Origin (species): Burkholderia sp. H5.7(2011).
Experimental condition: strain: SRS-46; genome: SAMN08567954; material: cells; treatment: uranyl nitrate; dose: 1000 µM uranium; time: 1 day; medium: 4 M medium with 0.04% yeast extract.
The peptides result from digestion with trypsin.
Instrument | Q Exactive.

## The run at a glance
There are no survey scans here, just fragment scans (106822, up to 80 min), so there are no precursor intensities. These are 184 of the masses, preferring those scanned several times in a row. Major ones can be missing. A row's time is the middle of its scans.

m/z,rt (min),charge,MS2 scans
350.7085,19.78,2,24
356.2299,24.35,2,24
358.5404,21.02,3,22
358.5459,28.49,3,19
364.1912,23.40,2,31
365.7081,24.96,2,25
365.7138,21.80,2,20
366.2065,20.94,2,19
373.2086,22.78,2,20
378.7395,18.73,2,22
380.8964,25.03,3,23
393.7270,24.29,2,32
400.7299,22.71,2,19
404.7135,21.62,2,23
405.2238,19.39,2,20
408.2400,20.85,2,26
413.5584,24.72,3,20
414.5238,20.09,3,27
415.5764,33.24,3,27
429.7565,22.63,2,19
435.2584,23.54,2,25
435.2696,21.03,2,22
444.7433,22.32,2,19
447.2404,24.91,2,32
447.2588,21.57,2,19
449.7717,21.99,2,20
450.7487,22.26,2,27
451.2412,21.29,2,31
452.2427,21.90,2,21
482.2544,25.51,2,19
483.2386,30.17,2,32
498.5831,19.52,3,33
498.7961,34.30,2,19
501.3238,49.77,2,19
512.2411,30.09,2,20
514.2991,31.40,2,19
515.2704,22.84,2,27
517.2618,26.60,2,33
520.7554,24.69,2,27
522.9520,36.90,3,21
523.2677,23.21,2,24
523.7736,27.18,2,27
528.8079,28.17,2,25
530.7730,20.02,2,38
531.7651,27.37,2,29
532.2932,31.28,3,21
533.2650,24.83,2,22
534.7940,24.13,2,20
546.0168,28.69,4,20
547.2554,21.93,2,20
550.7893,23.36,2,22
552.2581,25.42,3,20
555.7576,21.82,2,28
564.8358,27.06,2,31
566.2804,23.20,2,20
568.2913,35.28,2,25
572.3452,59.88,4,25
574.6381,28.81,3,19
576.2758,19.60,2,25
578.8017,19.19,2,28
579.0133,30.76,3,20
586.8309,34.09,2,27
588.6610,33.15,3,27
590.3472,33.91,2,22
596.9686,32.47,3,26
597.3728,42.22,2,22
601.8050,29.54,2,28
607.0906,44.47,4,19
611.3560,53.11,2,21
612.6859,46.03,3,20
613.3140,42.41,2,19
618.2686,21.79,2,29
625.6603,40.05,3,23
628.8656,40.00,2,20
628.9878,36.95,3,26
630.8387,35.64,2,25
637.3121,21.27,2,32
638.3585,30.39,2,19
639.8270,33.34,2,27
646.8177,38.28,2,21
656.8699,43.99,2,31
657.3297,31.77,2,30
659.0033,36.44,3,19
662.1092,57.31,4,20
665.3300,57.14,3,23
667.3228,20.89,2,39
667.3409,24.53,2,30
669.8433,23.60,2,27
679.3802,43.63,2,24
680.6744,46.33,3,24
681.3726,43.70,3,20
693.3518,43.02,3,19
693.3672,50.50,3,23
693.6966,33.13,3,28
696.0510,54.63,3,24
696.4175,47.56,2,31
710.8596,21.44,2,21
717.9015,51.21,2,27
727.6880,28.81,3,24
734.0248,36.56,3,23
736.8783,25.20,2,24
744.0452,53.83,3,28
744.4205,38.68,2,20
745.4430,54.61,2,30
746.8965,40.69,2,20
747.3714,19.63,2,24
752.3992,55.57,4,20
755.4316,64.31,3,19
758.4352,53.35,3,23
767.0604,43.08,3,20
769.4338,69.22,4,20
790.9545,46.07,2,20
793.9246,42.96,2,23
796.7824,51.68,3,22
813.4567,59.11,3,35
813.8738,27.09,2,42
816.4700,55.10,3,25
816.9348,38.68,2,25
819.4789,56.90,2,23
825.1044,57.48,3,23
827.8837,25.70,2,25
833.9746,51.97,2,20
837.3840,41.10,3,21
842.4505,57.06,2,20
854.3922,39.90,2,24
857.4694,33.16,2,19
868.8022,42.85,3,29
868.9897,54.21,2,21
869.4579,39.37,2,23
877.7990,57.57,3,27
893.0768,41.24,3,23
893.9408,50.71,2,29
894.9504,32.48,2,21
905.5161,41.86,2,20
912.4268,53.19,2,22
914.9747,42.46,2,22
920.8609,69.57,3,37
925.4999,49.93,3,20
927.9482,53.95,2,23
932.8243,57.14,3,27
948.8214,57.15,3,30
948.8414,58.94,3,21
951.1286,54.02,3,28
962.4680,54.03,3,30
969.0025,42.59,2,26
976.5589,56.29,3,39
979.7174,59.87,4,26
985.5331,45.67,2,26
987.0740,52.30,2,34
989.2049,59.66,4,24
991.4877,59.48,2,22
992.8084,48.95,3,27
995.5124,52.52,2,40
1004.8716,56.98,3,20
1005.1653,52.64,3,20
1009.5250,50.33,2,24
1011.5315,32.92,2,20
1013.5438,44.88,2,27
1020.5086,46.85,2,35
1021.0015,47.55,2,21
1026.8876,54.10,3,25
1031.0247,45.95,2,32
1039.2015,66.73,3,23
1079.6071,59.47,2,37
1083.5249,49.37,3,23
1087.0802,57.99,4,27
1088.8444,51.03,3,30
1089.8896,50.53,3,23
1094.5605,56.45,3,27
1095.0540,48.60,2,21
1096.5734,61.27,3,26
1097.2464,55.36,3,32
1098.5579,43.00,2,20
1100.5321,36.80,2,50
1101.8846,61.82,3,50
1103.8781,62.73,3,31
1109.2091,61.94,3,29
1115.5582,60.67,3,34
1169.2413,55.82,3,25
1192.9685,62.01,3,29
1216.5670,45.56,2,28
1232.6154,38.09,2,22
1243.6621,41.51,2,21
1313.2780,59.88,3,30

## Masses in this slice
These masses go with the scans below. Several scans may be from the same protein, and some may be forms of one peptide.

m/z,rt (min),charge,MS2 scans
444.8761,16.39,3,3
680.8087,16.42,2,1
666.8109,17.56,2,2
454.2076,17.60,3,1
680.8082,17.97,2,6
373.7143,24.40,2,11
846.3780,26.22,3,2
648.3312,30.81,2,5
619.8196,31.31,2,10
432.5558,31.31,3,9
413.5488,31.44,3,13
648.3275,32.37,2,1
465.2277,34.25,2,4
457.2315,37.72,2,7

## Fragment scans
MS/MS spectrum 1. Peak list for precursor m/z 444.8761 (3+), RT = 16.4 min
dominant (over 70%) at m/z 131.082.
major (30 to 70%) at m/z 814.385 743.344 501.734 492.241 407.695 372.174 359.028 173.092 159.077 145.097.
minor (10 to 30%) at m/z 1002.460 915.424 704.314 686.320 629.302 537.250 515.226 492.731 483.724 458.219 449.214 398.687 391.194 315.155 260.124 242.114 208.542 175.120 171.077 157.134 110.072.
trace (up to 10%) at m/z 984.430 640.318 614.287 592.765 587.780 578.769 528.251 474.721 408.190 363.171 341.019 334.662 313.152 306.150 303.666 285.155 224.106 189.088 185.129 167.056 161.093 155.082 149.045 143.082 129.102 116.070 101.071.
Matched peaks: 175.120 (y1+), 391.194 (y3+), 492.241 (y4+), 629.302 (y5+), 315.155 (y5++), 686.320 (y6+), 743.344 (y7+), 372.174 (y7++), 814.385 (y8+), 407.695 (y8++), 915.424 (y9+), 458.219 (y9++), 1002.460 (y10+), 501.734 (y10++), 537.250 (y11++), 587.780 (y12++), 159.077 (b2+), 260.124 (b3+), 704.314 (b9+), 515.226 (b12++), 306.150 (y5-H2O++), 334.662 (y6-H2O++), 363.171 (y7-H2O++), 398.687 (y8-H2O++), 449.214 (y9-H2O++), 492.731 (y10-H2O++), 528.251 (y11-H2O++), 578.769 (y12-H2O++), 614.287 (y13-H2O++), 242.114 (b3-H2O+), 313.152 (b4-H2O+), 131.082 (a2+), 145.097 (internal-AT-CO), 155.082 (internal-AT-H2O), 161.093 (internal-ST-CO), 171.077 (internal-ST-H2O), 173.092 (internal-AT), 189.088 (internal-ST), 110.072 (imm(H))
What it could be:
  SATASTAGGHTSER: 99%
From: Type VI secretion system tube protein Hcp (hcp, A0A106IEA9, Burkholderia ubonensis)

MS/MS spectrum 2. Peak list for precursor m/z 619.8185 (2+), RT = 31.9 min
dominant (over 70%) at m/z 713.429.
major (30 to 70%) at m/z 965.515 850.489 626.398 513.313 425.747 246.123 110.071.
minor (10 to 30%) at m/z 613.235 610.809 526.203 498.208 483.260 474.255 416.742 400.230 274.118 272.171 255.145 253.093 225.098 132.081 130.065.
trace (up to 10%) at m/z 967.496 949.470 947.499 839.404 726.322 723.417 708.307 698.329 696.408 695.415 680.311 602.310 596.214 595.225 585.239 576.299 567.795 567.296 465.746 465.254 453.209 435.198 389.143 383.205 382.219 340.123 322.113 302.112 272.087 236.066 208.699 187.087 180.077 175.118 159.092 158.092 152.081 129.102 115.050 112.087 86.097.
Matched peaks: 175.118 (y1+), 272.171 (y2+), 400.230 (y3+), 513.313 (y4+), 626.398 (y5+), 713.429 (y6+), 850.489 (y7+), 425.747 (y7++), 965.515 (y8+), 483.260 (y8++), 576.299 (y9++), 274.118 (b2+), 389.143 (b3+), 526.203 (b4+), 613.235 (b5+), 726.322 (b6+), 839.404 (b7+), 158.092 (y1-NH3+), 255.145 (y2-NH3+), 382.219 (y3-H2O+), 383.205 (y3-NH3+), 695.415 (y6-H2O+), 696.408 (y6-NH3+), 416.742 (y7-H2O++), 947.499 (y8-H2O+), 474.255 (y8-H2O++), 567.296 (y9-H2O++), 595.225 (b5-H2O+), 708.307 (b6-H2O+), 246.123 (a2+), 498.208 (a4+), 585.239 (a5+), 698.329 (a6+), 610.809 (parent-H2O++), 225.098 (internal-HS), 253.093 (internal-DH), 302.112 (internal-WD), 322.113 (internal-DHS-H2O), 340.123 (internal-DHS), 453.209 (internal-DHSI), 86.097 (imm(L/I)), 110.071 (imm(H)), 112.087 (imm(R-NH3)), 159.092 (imm(W))
What it could be:
  SWDHSIIQPR: 70%
  SWDHSILQPR: 30%
From: Type VI secretion system tube protein Hcp (hcp, A0A106IEA9, Burkholderia ubonensis)

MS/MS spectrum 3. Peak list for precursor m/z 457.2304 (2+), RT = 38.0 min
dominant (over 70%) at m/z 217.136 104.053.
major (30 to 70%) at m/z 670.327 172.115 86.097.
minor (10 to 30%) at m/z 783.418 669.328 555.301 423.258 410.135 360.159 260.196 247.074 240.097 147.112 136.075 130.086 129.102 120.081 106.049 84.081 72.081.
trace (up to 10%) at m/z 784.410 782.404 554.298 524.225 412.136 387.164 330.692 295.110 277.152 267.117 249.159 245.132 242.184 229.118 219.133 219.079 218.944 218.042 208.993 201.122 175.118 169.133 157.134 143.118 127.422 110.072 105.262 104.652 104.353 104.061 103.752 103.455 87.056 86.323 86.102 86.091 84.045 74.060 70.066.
Matched peaks: 147.112 (y1+), 260.196 (y2+), 423.258 (y3+), 554.298 (y4+), 669.328 (y5+), 782.404 (y6+), 245.132 (b2+), 360.159 (b3+), 129.102 (y1-H2O+), 130.086 (y1-NH3+), 242.184 (y2-H2O+), 217.136 (a2+), 201.122 (internal-LD-CO), 219.079 (internal-DM-CO), 229.118 (internal-LD), 247.074 (internal-DM), 249.159 (internal-YL-CO), 267.117 (internal-MY-CO), 277.152 (internal-YL), 295.110 (internal-MY), 410.135 (internal-DMY), 84.081 (imm(K-NH3)), 86.097 (imm(L/I)), 104.053 (imm(M)), 136.075 (imm(Y))
What it could be:
  MLDMYLK: 99%
From: Type VI secretion system tube protein Hcp (hcp, A0A106IEA9, Burkholderia ubonensis)

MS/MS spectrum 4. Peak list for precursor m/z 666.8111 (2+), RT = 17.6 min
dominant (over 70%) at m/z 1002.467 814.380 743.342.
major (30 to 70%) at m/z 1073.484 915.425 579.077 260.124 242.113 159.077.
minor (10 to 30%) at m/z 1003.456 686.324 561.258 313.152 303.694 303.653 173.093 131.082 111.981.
Same neutral mass as scan 1, at another charge. The peaks in common include that scan's b2+, b3+, y6+, y7+, y8+, y9+ and y10+.
Matched peaks: 686.324 (y6+), 743.342 (y7+), 814.380 (y8+), 915.425 (y9+), 1002.467 (y10+), 1073.484 (y11+), 159.077 (b2+), 260.124 (b3+), 242.113 (b3-H2O+), 313.152 (b4-H2O+), 131.082 (a2+), 173.093 (internal-AT)
What it could be:
  SATASTAGGHTSER: 99%
From: Type VI secretion system tube protein Hcp (hcp, A0A106IEA9, Burkholderia ubonensis)

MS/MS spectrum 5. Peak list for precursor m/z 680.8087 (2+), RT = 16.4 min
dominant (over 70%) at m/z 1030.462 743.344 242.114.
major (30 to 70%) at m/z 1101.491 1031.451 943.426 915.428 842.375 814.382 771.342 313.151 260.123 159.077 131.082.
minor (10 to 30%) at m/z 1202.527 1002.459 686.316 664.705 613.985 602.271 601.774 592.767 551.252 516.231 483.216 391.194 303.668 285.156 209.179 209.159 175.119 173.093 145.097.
Relative to scan 4, this peptide measures about 28.00 Da heavier. Recurring here: that scan's b2+, b3+, y6+, y7+, y8+ and y9+. Moved by the same mass: scan 4's y10+ to 1030.462, y11+ to 1101.491.
Matched peaks: 175.119 (y1+), 391.194 (y3+), 686.316 (y6+), 743.344 (y7+), 814.382 (y8+), 915.428 (y9+), 1030.462 (y10+), 1101.491 (y11+), 551.252 (y11++), 1202.527 (y12+), 601.774 (y12++), 159.077 (b2+), 260.123 (b3+), 592.767 (y12-H2O++), 242.114 (b3-H2O+), 313.151 (b4-H2O+), 131.082 (a2+), 145.097 (internal-AT-CO), 173.093 (internal-AT), 602.271 (y12++ 13C)
What it could be:
  SATAS[+27.9949]TAGGHTSER: 55%
  SATAST[+27.9949]AGGHTSER: 30%
  other: 15%
From: Type VI secretion system tube protein Hcp (hcp, A0A106IEA9, Burkholderia ubonensis)

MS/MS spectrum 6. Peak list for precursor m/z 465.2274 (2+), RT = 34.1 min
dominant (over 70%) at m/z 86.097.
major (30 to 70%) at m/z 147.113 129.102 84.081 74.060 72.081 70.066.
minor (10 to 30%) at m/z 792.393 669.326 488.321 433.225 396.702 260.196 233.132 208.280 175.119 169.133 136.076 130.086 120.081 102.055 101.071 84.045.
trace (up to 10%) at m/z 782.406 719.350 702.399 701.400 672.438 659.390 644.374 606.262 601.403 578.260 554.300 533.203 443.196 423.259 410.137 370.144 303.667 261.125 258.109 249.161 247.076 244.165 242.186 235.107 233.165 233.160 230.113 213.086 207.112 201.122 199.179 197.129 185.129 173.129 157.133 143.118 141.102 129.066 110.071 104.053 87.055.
Against scan 3, the neutral mass is about 15.99 Da heavier. Shared peaks include scan 3's y1+, y2+, y3+, y4+, y5+ and y6+. Shifted by that mass: that scan's b2+ to 261.125.
Matched peaks: 147.113 (y1+), 260.196 (y2+), 423.259 (y3+), 554.300 (y4+), 669.326 (y5+), 782.406 (y6+), 261.125 (b2+), 129.102 (y1-H2O+), 130.086 (y1-NH3+), 242.186 (y2-H2O+), 197.129 (b2-CH4SO+), 443.196 (b4-CH4SO+), 233.132 (a2+), 433.225 (parent-CH4SO++), 410.137 (internal-DMY), 84.081 (imm(K-NH3)), 86.097 (imm(L/I)), 104.053 (imm(M)), 136.076 (imm(Y))
What it could be:
  M[+15.9949]LDMYLK: 99%
From: Type VI secretion system tube protein Hcp (hcp, A0A106IEA9, Burkholderia ubonensis)

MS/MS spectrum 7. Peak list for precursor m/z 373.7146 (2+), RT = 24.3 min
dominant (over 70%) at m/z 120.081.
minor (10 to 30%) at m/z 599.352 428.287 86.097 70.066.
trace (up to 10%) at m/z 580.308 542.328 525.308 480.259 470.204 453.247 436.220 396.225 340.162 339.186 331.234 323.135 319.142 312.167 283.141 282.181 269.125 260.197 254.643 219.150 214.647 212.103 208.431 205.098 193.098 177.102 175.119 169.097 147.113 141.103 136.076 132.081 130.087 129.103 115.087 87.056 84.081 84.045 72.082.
Matched peaks: 147.113 (y1+), 260.197 (y2+), 331.234 (y3+), 428.287 (y4+), 214.647 (y4++), 542.328 (y5+), 599.352 (y6+), 205.098 (b2+), 319.142 (b3+), 129.103 (y1-H2O+), 130.087 (y1-NH3+), 525.308 (y5-NH3+), 470.204 (b5-NH3+), 177.102 (a2+), 141.103 (internal-PA-CO), 169.097 (internal-PA), 212.103 (internal-NP), 269.125 (internal-GNP), 282.181 (internal-PAI), 283.141 (internal-NPA), 340.162 (internal-GNPA), 396.225 (internal-NPAI), 70.066 (imm(P)), 84.081 (imm(K-NH3)), 86.097 (imm(L/I)), 87.056 (imm(N)), 120.081 (imm(F))
What it could be:
  FGNPAIK: 99%
From: Type VI secretion system tube protein Hcp (hcp, A0A106IEA9, Burkholderia ubonensis)

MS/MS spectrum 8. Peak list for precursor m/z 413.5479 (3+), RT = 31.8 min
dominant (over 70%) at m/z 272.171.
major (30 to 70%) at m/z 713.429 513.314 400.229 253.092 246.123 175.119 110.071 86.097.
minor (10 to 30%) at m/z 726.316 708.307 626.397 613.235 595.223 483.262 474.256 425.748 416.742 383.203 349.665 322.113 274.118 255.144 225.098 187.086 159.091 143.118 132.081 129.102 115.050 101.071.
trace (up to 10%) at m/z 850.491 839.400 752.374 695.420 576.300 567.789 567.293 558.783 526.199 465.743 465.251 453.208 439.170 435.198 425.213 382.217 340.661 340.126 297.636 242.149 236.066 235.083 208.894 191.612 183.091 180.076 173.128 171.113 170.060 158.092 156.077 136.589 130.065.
Matched peaks: 175.119 (y1+), 272.171 (y2+), 136.589 (y2++), 400.229 (y3+), 513.314 (y4+), 626.397 (y5+), 713.429 (y6+), 850.491 (y7+), 425.748 (y7++), 483.262 (y8++), 576.300 (y9++), 274.118 (b2+), 526.199 (b4+), 613.235 (b5+), 726.316 (b6+), 839.400 (b7+), 158.092 (y1-NH3+), 255.144 (y2-NH3+), 382.217 (y3-H2O+), 383.203 (y3-NH3+), 695.420 (y6-H2O+), 416.742 (y7-H2O++), 474.256 (y8-H2O++), 567.293 (y9-H2O++), 567.789 (y9-NH3++), 595.223 (b5-H2O+), 708.307 (b6-H2O+), 246.123 (a2+), 225.098 (internal-HS), 242.149 (internal-IQ), 253.092 (internal-DH), 322.113 (internal-DHS-H2O), 340.126 (internal-DHS), 439.170 (internal-WDH), 453.208 (internal-DHSI), 86.097 (imm(L/I)), 101.071 (imm(Q)), 110.071 (imm(H)), 159.091 (imm(W))
What it could be:
  SWDHSIIQPR: 70%
  SWDHSILQPR: 30%
From: Type VI secretion system tube protein Hcp (hcp, A0A106IEA9, Burkholderia ubonensis)

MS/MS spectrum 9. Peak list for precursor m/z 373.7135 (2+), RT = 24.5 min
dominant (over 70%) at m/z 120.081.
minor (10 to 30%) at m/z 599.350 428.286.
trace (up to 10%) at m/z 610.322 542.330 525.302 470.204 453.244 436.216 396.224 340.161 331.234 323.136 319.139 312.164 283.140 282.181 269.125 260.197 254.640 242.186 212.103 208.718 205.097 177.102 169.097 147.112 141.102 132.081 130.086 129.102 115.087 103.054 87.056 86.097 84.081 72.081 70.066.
Same precursor as scan 7 and at about the same time. Recurring here: scan 7's b2+, b3+, y1+, y2+, y3+, y4+, y5+ and y6+.
Matched peaks: 147.112 (y1+), 260.197 (y2+), 331.234 (y3+), 428.286 (y4+), 542.330 (y5+), 599.350 (y6+), 205.097 (b2+), 319.139 (b3+), 129.102 (y1-H2O+), 130.086 (y1-NH3+), 242.186 (y2-H2O+), 525.302 (y5-NH3+), 470.204 (b5-NH3+), 177.102 (a2+), 141.102 (internal-PA-CO), 169.097 (internal-PA), 212.103 (internal-NP), 269.125 (internal-GNP), 282.181 (internal-PAI), 283.140 (internal-NPA), 340.161 (internal-GNPA), 396.224 (internal-NPAI), 70.066 (imm(P)), 84.081 (imm(K-NH3)), 86.097 (imm(L/I)), 87.056 (imm(N)), 120.081 (imm(F))
What it could be:
  FGNPAIK: 99%
From: Type VI secretion system tube protein Hcp (hcp, A0A106IEA9, Burkholderia ubonensis)

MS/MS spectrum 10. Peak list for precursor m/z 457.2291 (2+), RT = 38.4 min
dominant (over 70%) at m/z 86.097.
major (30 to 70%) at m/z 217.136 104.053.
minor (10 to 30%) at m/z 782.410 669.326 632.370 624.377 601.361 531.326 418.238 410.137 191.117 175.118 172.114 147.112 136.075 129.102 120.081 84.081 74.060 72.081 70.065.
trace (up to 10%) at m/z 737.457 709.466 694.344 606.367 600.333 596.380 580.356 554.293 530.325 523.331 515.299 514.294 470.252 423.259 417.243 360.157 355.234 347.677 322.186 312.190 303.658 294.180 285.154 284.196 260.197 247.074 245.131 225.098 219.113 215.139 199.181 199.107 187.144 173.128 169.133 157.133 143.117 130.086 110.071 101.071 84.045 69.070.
The same precursor as scan 3 and at about the same time. The peaks in common include scan 3's b2+, b3+, y1+, y2+, y3+, y4+, y5+ and y6+.
Matched peaks: 147.112 (y1+), 260.197 (y2+), 423.259 (y3+), 554.293 (y4+), 669.326 (y5+), 782.410 (y6+), 245.131 (b2+), 360.157 (b3+), 129.102 (y1-H2O+), 130.086 (y1-NH3+), 217.136 (a2+), 410.137 (internal-DMY), 84.081 (imm(K-NH3)), 86.097 (imm(L/I)), 104.053 (imm(M)), 136.075 (imm(Y))
What it could be:
  MLDMYLK: 99%
From: Type VI secretion system tube protein Hcp (hcp, A0A106IEA9, Burkholderia ubonensis)

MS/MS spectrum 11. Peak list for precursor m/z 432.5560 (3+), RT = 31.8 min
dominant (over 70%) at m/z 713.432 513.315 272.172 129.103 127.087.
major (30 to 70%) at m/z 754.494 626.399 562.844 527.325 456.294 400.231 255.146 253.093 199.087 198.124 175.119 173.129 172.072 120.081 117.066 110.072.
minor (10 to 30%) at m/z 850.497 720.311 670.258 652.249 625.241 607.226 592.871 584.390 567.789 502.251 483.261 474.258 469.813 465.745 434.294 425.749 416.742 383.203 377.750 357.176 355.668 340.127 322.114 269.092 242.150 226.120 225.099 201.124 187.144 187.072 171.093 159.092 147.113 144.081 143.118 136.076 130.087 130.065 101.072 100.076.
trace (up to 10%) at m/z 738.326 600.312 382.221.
Matched peaks: 175.119 (y1+), 272.172 (y2+), 400.231 (y3+), 513.315 (y4+), 626.399 (y5+), 713.432 (y6+), 850.497 (y7+), 425.749 (y7++), 483.261 (y8++), 670.258 (b5+), 255.146 (y2-NH3+), 382.221 (y3-H2O+), 383.203 (y3-NH3+), 416.742 (y7-H2O++), 474.258 (y8-H2O++), 567.789 (y9-NH3++), 652.249 (b5-H2O+), 117.066 (a1+), 173.129 (internal-SI-CO), 198.124 (internal-QP-CO), 201.124 (internal-SI), 225.099 (internal-HS), 226.120 (internal-QP), 242.150 (internal-IQ), 253.093 (internal-DH), 322.114 (internal-DHS-H2O), 340.127 (internal-DHS), 101.072 (imm(Q)), 110.072 (imm(H)), 159.092 (imm(W))
What it could be:
  [+57.0215]-SWDHSIIQPR: 60%
  [+57.0215]-SWDHSILQPR: 15%
  other: 25%
From: Type VI secretion system tube protein Hcp (hcp, A0A106IEA9, Burkholderia ubonensis), if the peptide is right

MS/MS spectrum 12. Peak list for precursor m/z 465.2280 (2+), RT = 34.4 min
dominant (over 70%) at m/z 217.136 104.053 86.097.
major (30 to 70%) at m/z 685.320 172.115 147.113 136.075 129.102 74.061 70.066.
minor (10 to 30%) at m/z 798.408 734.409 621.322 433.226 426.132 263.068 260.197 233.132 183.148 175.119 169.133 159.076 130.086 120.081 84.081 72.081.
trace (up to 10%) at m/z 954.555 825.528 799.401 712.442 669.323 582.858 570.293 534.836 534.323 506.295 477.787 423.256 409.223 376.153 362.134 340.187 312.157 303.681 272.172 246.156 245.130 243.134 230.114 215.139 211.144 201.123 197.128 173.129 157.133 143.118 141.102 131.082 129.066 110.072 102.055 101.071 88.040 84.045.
The same precursor as scan 6 and at about the same time. A modification may sit on another residue here, which would move the fragments between the two sites. The peaks in common include that scan's y1+, y2+ and y3+.
Matched peaks: 147.113 (y1+), 260.197 (y2+), 423.256 (y3+), 570.293 (y4+), 685.320 (y5+), 798.408 (y6+), 245.130 (b2+), 129.102 (y1-H2O+), 130.086 (y1-NH3+), 506.295 (y4-CH4SO+), 621.322 (y5-CH4SO+), 734.409 (y6-CH4SO+), 217.136 (a2+), 433.226 (parent-CH4SO++), 263.068 (internal-DM[+15.9949]), 376.153 (internal-LDM[+15.9949]), 426.132 (internal-DM[+15.9949]Y), 84.081 (imm(K-NH3)), 86.097 (imm(L/I)), 88.040 (imm(D)), 104.053 (imm(M)), 136.075 (imm(Y))
What it could be:
  MLDM[+15.9949]YLK: 99%
From: Type VI secretion system tube protein Hcp (hcp, A0A106IEA9, Burkholderia ubonensis)

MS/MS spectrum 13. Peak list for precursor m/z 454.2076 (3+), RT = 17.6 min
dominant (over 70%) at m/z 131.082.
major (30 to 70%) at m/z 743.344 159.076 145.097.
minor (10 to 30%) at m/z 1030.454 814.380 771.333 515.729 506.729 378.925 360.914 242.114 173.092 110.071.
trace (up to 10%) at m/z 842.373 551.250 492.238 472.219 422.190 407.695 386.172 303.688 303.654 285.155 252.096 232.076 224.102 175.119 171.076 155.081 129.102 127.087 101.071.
Against scan 4, this peptide measures about 27.99 Da heavier. Shared peaks include that scan's b2+, y7+ and y8+. Shifted by that mass: scan 4's y10+ to 1030.454.
Matched peaks: 175.119 (y1+), 492.238 (y4+), 743.344 (y7+), 814.380 (y8+), 407.695 (y8++), 472.219 (y9++), 1030.454 (y10+), 515.729 (y10++), 551.250 (y11++), 159.076 (b2+), 506.729 (y10-H2O++), 242.114 (b3-H2O+), 131.082 (a2+), 145.097 (internal-AT-CO), 155.081 (internal-AT-H2O), 173.092 (internal-AT), 110.071 (imm(H))
What it could be:
  SATAST[+27.9949]AGGHTSER: 60%
  SATAS[+27.9949]TAGGHTSER: 25%
  other: 15%
From: Type VI secretion system tube protein Hcp (hcp, A0A106IEA9, Burkholderia ubonensis)

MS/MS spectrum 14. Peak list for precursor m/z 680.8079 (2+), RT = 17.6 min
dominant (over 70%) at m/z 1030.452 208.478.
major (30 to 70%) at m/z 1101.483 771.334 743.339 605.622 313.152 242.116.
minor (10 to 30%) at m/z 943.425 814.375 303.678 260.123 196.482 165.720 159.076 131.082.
Matched peaks: 743.339 (y7+), 814.375 (y8+), 943.425 (y9+), 1030.452 (y10+), 1101.483 (y11+), 159.076 (b2+), 260.123 (b3+), 242.116 (b3-H2O+), 313.152 (b4-H2O+), 131.082 (a2+)
What it could be:
  SATAST[+27.9949]AGGHTSER: 35%
  other: 65%
From: Type VI secretion system tube protein Hcp (hcp, A0A106IEA9, Burkholderia ubonensis), if the peptide is right

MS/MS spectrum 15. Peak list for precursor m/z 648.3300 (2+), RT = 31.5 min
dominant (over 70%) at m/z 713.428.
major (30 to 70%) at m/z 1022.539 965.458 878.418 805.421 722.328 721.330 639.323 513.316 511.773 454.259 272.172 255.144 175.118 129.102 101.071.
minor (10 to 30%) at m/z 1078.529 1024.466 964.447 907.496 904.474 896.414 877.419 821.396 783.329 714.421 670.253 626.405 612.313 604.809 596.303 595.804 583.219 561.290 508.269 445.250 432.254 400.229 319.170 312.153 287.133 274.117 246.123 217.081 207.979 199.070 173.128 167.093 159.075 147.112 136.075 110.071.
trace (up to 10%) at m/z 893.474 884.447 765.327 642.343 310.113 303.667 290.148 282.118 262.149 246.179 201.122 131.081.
Matched peaks: 175.118 (y1+), 272.172 (y2+), 400.229 (y3+), 513.316 (y4+), 626.405 (y5+), 713.428 (y6+), 907.496 (y7+), 454.259 (y7++), 1022.539 (y8+), 511.773 (y8++), 604.809 (y9++), 274.117 (b2+), 583.219 (b4+), 670.253 (b5+), 783.329 (b6+), 896.414 (b7+), 1024.466 (b8+), 255.144 (y2-NH3+), 445.250 (y7-H2O++), 595.804 (y9-H2O++), 596.303 (y9-NH3++), 765.327 (b6-H2O+), 878.418 (b7-H2O+), 246.123 (a2+), 639.323 (parent-H2O++), 173.128 (internal-SI-CO), 201.122 (internal-SI), 282.118 (internal-H[+57.0215]S), 310.113 (internal-DH[+57.0215]), 101.071 (imm(Q)), 110.071 (imm(H))
What it could be:
  SWDH[+57.0215]SIIQPR: 60%
  SWDH[+57.0215]SILQPR: 15%
  other: 25%
From: Type VI secretion system tube protein Hcp (hcp, A0A106IEA9, Burkholderia ubonensis), if the peptide is right

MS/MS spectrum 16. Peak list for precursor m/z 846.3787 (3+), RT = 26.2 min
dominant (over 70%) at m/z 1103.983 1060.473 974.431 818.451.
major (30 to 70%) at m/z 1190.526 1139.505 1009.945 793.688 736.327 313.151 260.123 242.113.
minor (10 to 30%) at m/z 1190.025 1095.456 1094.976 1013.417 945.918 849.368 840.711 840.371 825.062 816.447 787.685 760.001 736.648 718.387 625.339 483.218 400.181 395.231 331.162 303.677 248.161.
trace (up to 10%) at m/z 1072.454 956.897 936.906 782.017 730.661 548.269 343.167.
Compared with scan 1, this peptide measures about 1204.51 Da heavier. The peaks in common include that scan's b3+. Shifted by that mass, divided by the ion's charge: that scan's y7++ to 974.431 (y17++ here), y8++ to 1009.945 (y18++ here), y9++ to 1060.473 (y19++ here), y10++ to 1103.983 (y20++ here), y11++ to 1139.505 (y21++ here).
Matched peaks: 248.161 (y2+), 395.231 (y3+), 625.339 (y5+), 945.918 (y16++), 974.431 (y17++), 1009.945 (y18++), 1060.473 (y19++), 1103.983 (y20++), 1139.505 (y21++), 760.001 (y21+++), 1190.025 (y22++), 793.688 (y22+++), 260.123 (b3+), 331.162 (b4+), 956.897 (b19++), 936.906 (y16-H2O++), 1094.976 (y20-H2O++), 242.113 (b3-H2O+), 313.151 (b4-H2O+), 400.181 (b5-H2O+), 1013.417 (b20-H2O++), 840.371 (parent-H2O+++), 840.711 (parent-NH3+++), 1190.526 (y22++ 13C)
What it could be:
  SATASTAGGHTSERC[+57.0215]EHGDMVFTK: 90%
From: Type VI secretion system tube protein Hcp (hcp, A0A106IEA9, Burkholderia ubonensis)

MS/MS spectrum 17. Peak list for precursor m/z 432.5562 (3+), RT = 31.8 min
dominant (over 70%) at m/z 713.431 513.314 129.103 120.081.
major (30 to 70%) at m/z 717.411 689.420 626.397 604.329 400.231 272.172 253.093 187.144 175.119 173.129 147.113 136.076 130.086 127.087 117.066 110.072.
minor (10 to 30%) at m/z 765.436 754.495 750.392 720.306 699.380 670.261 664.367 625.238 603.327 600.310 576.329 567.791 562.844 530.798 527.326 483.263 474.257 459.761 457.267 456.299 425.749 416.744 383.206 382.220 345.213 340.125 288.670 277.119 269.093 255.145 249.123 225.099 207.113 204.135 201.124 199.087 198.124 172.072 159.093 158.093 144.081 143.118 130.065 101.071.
Matched peaks: 175.119 (y1+), 272.172 (y2+), 400.231 (y3+), 513.314 (y4+), 626.397 (y5+), 713.431 (y6+), 425.749 (y7++), 483.263 (y8++), 670.261 (b5+), 158.093 (y1-NH3+), 255.145 (y2-NH3+), 382.220 (y3-H2O+), 383.206 (y3-NH3+), 416.744 (y7-H2O++), 474.257 (y8-H2O++), 567.791 (y9-NH3++), 117.066 (a1+), 340.125 (internal-DHS), 101.071 (imm(Q)), 110.072 (imm(H)), 159.093 (imm(W))
What it could be:
  [+57.0215]-SWDHSIIQPR: 60%
  [+57.0215]-SWDHSILQPR: 15%
  other: 25%
From: Type VI secretion system tube protein Hcp (hcp, A0A106IEA9, Burkholderia ubonensis), if the peptide is right

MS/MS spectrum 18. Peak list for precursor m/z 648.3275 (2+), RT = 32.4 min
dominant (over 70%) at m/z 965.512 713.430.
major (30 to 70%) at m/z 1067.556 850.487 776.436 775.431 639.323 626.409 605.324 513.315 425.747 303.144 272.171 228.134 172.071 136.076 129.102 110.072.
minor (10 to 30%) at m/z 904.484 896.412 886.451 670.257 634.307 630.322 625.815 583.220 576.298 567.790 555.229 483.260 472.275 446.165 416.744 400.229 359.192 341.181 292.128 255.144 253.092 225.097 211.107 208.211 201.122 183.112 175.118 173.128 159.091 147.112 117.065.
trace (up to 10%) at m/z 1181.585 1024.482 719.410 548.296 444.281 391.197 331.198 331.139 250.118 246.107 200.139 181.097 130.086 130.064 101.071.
Matched peaks: 175.118 (y1+), 272.171 (y2+), 400.229 (y3+), 513.315 (y4+), 713.430 (y6+), 850.487 (y7+), 425.747 (y7++), 965.512 (y8+), 483.260 (y8++), 576.298 (y9++), 331.139 (b2+), 446.165 (b3+), 583.220 (b4+), 670.257 (b5+), 1024.482 (b8+), 255.144 (y2-NH3+), 416.744 (y7-H2O++), 567.790 (y9-NH3++), 117.065 (a1+), 303.144 (a2+), 555.229 (a4+), 639.323 (parent-H2O++), 173.128 (internal-SI-CO), 183.112 (internal-SI-H2O), 201.122 (internal-SI), 225.097 (internal-HS), 253.092 (internal-DH), 101.071 (imm(Q)), 110.072 (imm(H)), 159.091 (imm(W))
What it could be:
  [+57.0215]-SWDHSIIQPR: 70%
  [+57.0215]-SWDHSILQPR: 20%
From: Type VI secretion system tube protein Hcp (hcp, A0A106IEA9, Burkholderia ubonensis)

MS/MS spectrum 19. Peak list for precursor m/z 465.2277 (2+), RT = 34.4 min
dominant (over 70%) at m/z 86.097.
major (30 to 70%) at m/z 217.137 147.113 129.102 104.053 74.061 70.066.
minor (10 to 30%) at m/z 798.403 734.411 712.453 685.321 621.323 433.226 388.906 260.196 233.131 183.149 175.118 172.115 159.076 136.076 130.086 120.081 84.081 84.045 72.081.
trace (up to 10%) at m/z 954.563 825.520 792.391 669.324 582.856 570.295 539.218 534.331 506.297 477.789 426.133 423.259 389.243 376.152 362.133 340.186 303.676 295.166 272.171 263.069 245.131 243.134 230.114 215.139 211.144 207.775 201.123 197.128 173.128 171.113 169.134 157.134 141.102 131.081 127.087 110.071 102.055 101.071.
Same precursor as scan 12 and at about the same time. Recurring here: that scan's b2+, y1+, y2+, y3+, y4+, y5+ and y6+.
Matched peaks: 147.113 (y1+), 260.196 (y2+), 423.259 (y3+), 570.295 (y4+), 685.321 (y5+), 798.403 (y6+), 245.131 (b2+), 129.102 (y1-H2O+), 130.086 (y1-NH3+), 506.297 (y4-CH4SO+), 621.323 (y5-CH4SO+), 734.411 (y6-CH4SO+), 217.137 (a2+), 433.226 (parent-CH4SO++), 376.152 (internal-LDM[+15.9949]), 426.133 (internal-DM[+15.9949]Y), 539.218 (internal-LDM[+15.9949]Y), 84.081 (imm(K-NH3)), 86.097 (imm(L/I)), 104.053 (imm(M)), 136.076 (imm(Y))
What it could be:
  MLDM[+15.9949]YLK: 99%
From: Type VI secretion system tube protein Hcp (hcp, A0A106IEA9, Burkholderia ubonensis)

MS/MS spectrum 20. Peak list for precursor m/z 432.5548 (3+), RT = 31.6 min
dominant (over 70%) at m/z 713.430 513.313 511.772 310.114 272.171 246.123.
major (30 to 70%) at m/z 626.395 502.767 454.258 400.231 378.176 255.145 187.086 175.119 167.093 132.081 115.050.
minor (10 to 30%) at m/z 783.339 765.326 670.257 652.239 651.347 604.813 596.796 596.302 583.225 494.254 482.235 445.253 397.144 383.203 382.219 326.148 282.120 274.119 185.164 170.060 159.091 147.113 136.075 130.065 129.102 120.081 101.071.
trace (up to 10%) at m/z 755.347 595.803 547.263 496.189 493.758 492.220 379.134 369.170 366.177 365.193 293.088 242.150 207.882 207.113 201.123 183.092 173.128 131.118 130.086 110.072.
Matched peaks: 175.119 (y1+), 272.171 (y2+), 400.231 (y3+), 513.313 (y4+), 626.395 (y5+), 713.430 (y6+), 454.258 (y7++), 511.772 (y8++), 604.813 (y9++), 274.119 (b2+), 583.225 (b4+), 670.257 (b5+), 783.339 (b6+), 255.145 (y2-NH3+), 382.219 (y3-H2O+), 383.203 (y3-NH3+), 445.253 (y7-H2O++), 502.767 (y8-H2O++), 595.803 (y9-H2O++), 596.302 (y9-NH3++), 765.326 (b6-H2O+), 246.123 (a2+), 755.347 (a6+), 173.128 (internal-SI-CO), 201.123 (internal-SI), 242.150 (internal-IQ), 282.120 (internal-H[+57.0215]S), 310.114 (internal-DH[+57.0215]), 379.134 (internal-DH[+57.0215]S-H2O), 397.144 (internal-DH[+57.0215]S), 101.071 (imm(Q)), 110.072 (imm(H)), 159.091 (imm(W))
What it could be:
  SWDH[+57.0215]SIIQPR: 60%
  SWDH[+57.0215]SILQPR: 15%
  other: 25%
From: Type VI secretion system tube protein Hcp (hcp, A0A106IEA9, Burkholderia ubonensis), if the peptide is right

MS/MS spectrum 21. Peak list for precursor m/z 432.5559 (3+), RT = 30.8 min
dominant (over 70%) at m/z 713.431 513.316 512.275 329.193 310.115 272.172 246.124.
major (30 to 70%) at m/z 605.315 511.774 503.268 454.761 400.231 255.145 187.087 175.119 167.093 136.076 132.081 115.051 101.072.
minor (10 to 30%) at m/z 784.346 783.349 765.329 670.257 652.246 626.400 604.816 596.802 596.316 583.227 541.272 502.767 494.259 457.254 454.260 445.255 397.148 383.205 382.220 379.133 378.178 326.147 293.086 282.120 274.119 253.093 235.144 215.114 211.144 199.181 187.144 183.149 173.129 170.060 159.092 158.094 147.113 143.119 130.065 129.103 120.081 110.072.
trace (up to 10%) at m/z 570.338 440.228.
Matched peaks: 175.119 (y1+), 272.172 (y2+), 400.231 (y3+), 513.316 (y4+), 626.400 (y5+), 713.431 (y6+), 454.260 (y7++), 511.774 (y8++), 604.816 (y9++), 274.119 (b2+), 583.227 (b4+), 670.257 (b5+), 783.349 (b6+), 158.094 (y1-NH3+), 255.145 (y2-NH3+), 382.220 (y3-H2O+), 383.205 (y3-NH3+), 445.255 (y7-H2O++), 502.767 (y8-H2O++), 652.246 (b5-H2O+), 765.329 (b6-H2O+), 246.124 (a2+), 282.120 (internal-H[+57.0215]S), 310.115 (internal-DH[+57.0215]), 397.148 (internal-DH[+57.0215]S), 101.072 (imm(Q)), 110.072 (imm(H)), 159.092 (imm(W))
What it could be:
  SWDH[+57.0215]SIIQPR: 70%
  SWDH[+57.0215]SILQPR: 20%
From: Type VI secretion system tube protein Hcp (hcp, A0A106IEA9, Burkholderia ubonensis)

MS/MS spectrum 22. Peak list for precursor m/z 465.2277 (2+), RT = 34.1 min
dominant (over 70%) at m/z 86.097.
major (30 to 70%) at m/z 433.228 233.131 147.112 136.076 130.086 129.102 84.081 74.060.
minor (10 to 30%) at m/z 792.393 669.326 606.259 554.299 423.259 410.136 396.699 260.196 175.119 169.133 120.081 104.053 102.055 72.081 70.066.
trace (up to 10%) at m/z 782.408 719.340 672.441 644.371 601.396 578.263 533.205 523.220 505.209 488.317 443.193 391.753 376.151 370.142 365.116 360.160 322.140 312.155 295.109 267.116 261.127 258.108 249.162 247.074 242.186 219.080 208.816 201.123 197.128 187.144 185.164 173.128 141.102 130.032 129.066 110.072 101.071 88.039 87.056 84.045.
The same precursor as scan 19 and at about the same time. A modification may sit on another residue here, which would move the fragments between the two sites. The peaks in common include that scan's y1+, y2+ and y3+.
Matched peaks: 147.112 (y1+), 260.196 (y2+), 423.259 (y3+), 554.299 (y4+), 669.326 (y5+), 782.408 (y6+), 261.127 (b2+), 376.151 (b3+), 129.102 (y1-H2O+), 130.086 (y1-NH3+), 242.186 (y2-H2O+), 197.128 (b2-CH4SO+), 312.155 (b3-CH4SO+), 443.193 (b4-CH4SO+), 606.259 (b5-CH4SO+), 719.340 (b6-CH4SO+), 233.131 (a2+), 433.228 (parent-CH4SO++), 219.080 (internal-DM-CO), 247.074 (internal-DM), 267.116 (internal-MY-CO), 295.109 (internal-MY), 360.160 (internal-LDM), 410.136 (internal-DMY), 523.220 (internal-LDMY), 84.081 (imm(K-NH3)), 86.097 (imm(L/I)), 88.039 (imm(D)), 104.053 (imm(M)), 136.076 (imm(Y))
What it could be:
  M[+15.9949]LDMYLK: 99%
From: Type VI secretion system tube protein Hcp (hcp, A0A106IEA9, Burkholderia ubonensis)

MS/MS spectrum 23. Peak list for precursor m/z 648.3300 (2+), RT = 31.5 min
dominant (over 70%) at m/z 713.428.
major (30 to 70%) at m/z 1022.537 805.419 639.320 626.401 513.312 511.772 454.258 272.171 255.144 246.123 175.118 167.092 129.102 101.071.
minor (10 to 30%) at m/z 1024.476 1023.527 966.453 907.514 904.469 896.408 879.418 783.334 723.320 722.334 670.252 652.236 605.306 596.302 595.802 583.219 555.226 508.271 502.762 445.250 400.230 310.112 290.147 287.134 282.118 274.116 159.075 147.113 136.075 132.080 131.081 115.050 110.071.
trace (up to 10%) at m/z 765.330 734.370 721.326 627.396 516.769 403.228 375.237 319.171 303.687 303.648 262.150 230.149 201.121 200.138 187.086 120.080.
Matched peaks: 175.118 (y1+), 272.171 (y2+), 400.230 (y3+), 513.312 (y4+), 626.401 (y5+), 713.428 (y6+), 907.514 (y7+), 454.258 (y7++), 1022.537 (y8+), 511.772 (y8++), 274.116 (b2+), 583.219 (b4+), 670.252 (b5+), 783.334 (b6+), 1024.476 (b8+), 255.144 (y2-NH3+), 445.250 (y7-H2O++), 502.762 (y8-H2O++), 595.802 (y9-H2O++), 596.302 (y9-NH3++), 652.236 (b5-H2O+), 765.330 (b6-H2O+), 246.123 (a2+), 555.226 (a4+), 639.320 (parent-H2O++), 201.121 (internal-SI), 282.118 (internal-H[+57.0215]S), 310.112 (internal-DH[+57.0215]), 101.071 (imm(Q)), 110.071 (imm(H))
What it could be:
  SWDH[+57.0215]SIIQPR: 60%
  SWDH[+57.0215]SILQPR: 15%
  other: 25%
From: Type VI secretion system tube protein Hcp (hcp, A0A106IEA9, Burkholderia ubonensis), if the peptide is right

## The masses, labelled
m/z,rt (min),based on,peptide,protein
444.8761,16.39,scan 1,SATASTAGGHTSER,hcp
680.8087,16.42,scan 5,SATAS[+27.9949]TAGGHTSER (site uncertain),hcp
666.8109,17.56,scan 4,SATASTAGGHTSER,hcp
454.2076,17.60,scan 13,SATAST[+27.9949]AGGHTSER (site uncertain),hcp
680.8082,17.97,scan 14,SATAST[+27.9949]AGGHTSER (only a guess),"hcp, if the peptide is right"
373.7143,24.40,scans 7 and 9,FGNPAIK,hcp
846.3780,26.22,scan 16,SATASTAGGHTSERC[+57.0215]EHGDMVFTK,hcp
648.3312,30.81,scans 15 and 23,SWDH[+57.0215]SIIQPR (uncertain),"hcp, if the peptide is right"
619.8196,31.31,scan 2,SWDHSIIQPR (I or L uncertain),hcp
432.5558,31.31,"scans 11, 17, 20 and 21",SWDH[+57.0215]SIIQPR (I or L uncertain),hcp
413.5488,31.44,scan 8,SWDHSIIQPR (I or L uncertain),hcp
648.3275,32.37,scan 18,[+57.0215]-SWDHSIIQPR (I or L uncertain),hcp
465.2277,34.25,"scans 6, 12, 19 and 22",M[+15.9949]LDMYLK,hcp
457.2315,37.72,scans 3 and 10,MLDMYLK,hcp

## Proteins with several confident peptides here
- Scans 1, 2, 3, 4, 5, 6, 7, 8, 9, 10, 12, 13, 16, 18, 19, 21 and 22: 5 peptides of Type VI secretion system tube protein Hcp (hcp, A0A106IEA9, Burkholderia ubonensis). These scans cover residues 1-14 and 30-63 of its 167 residues. Scans 11, 14, 15, 17, 20 and 23 may belong here too.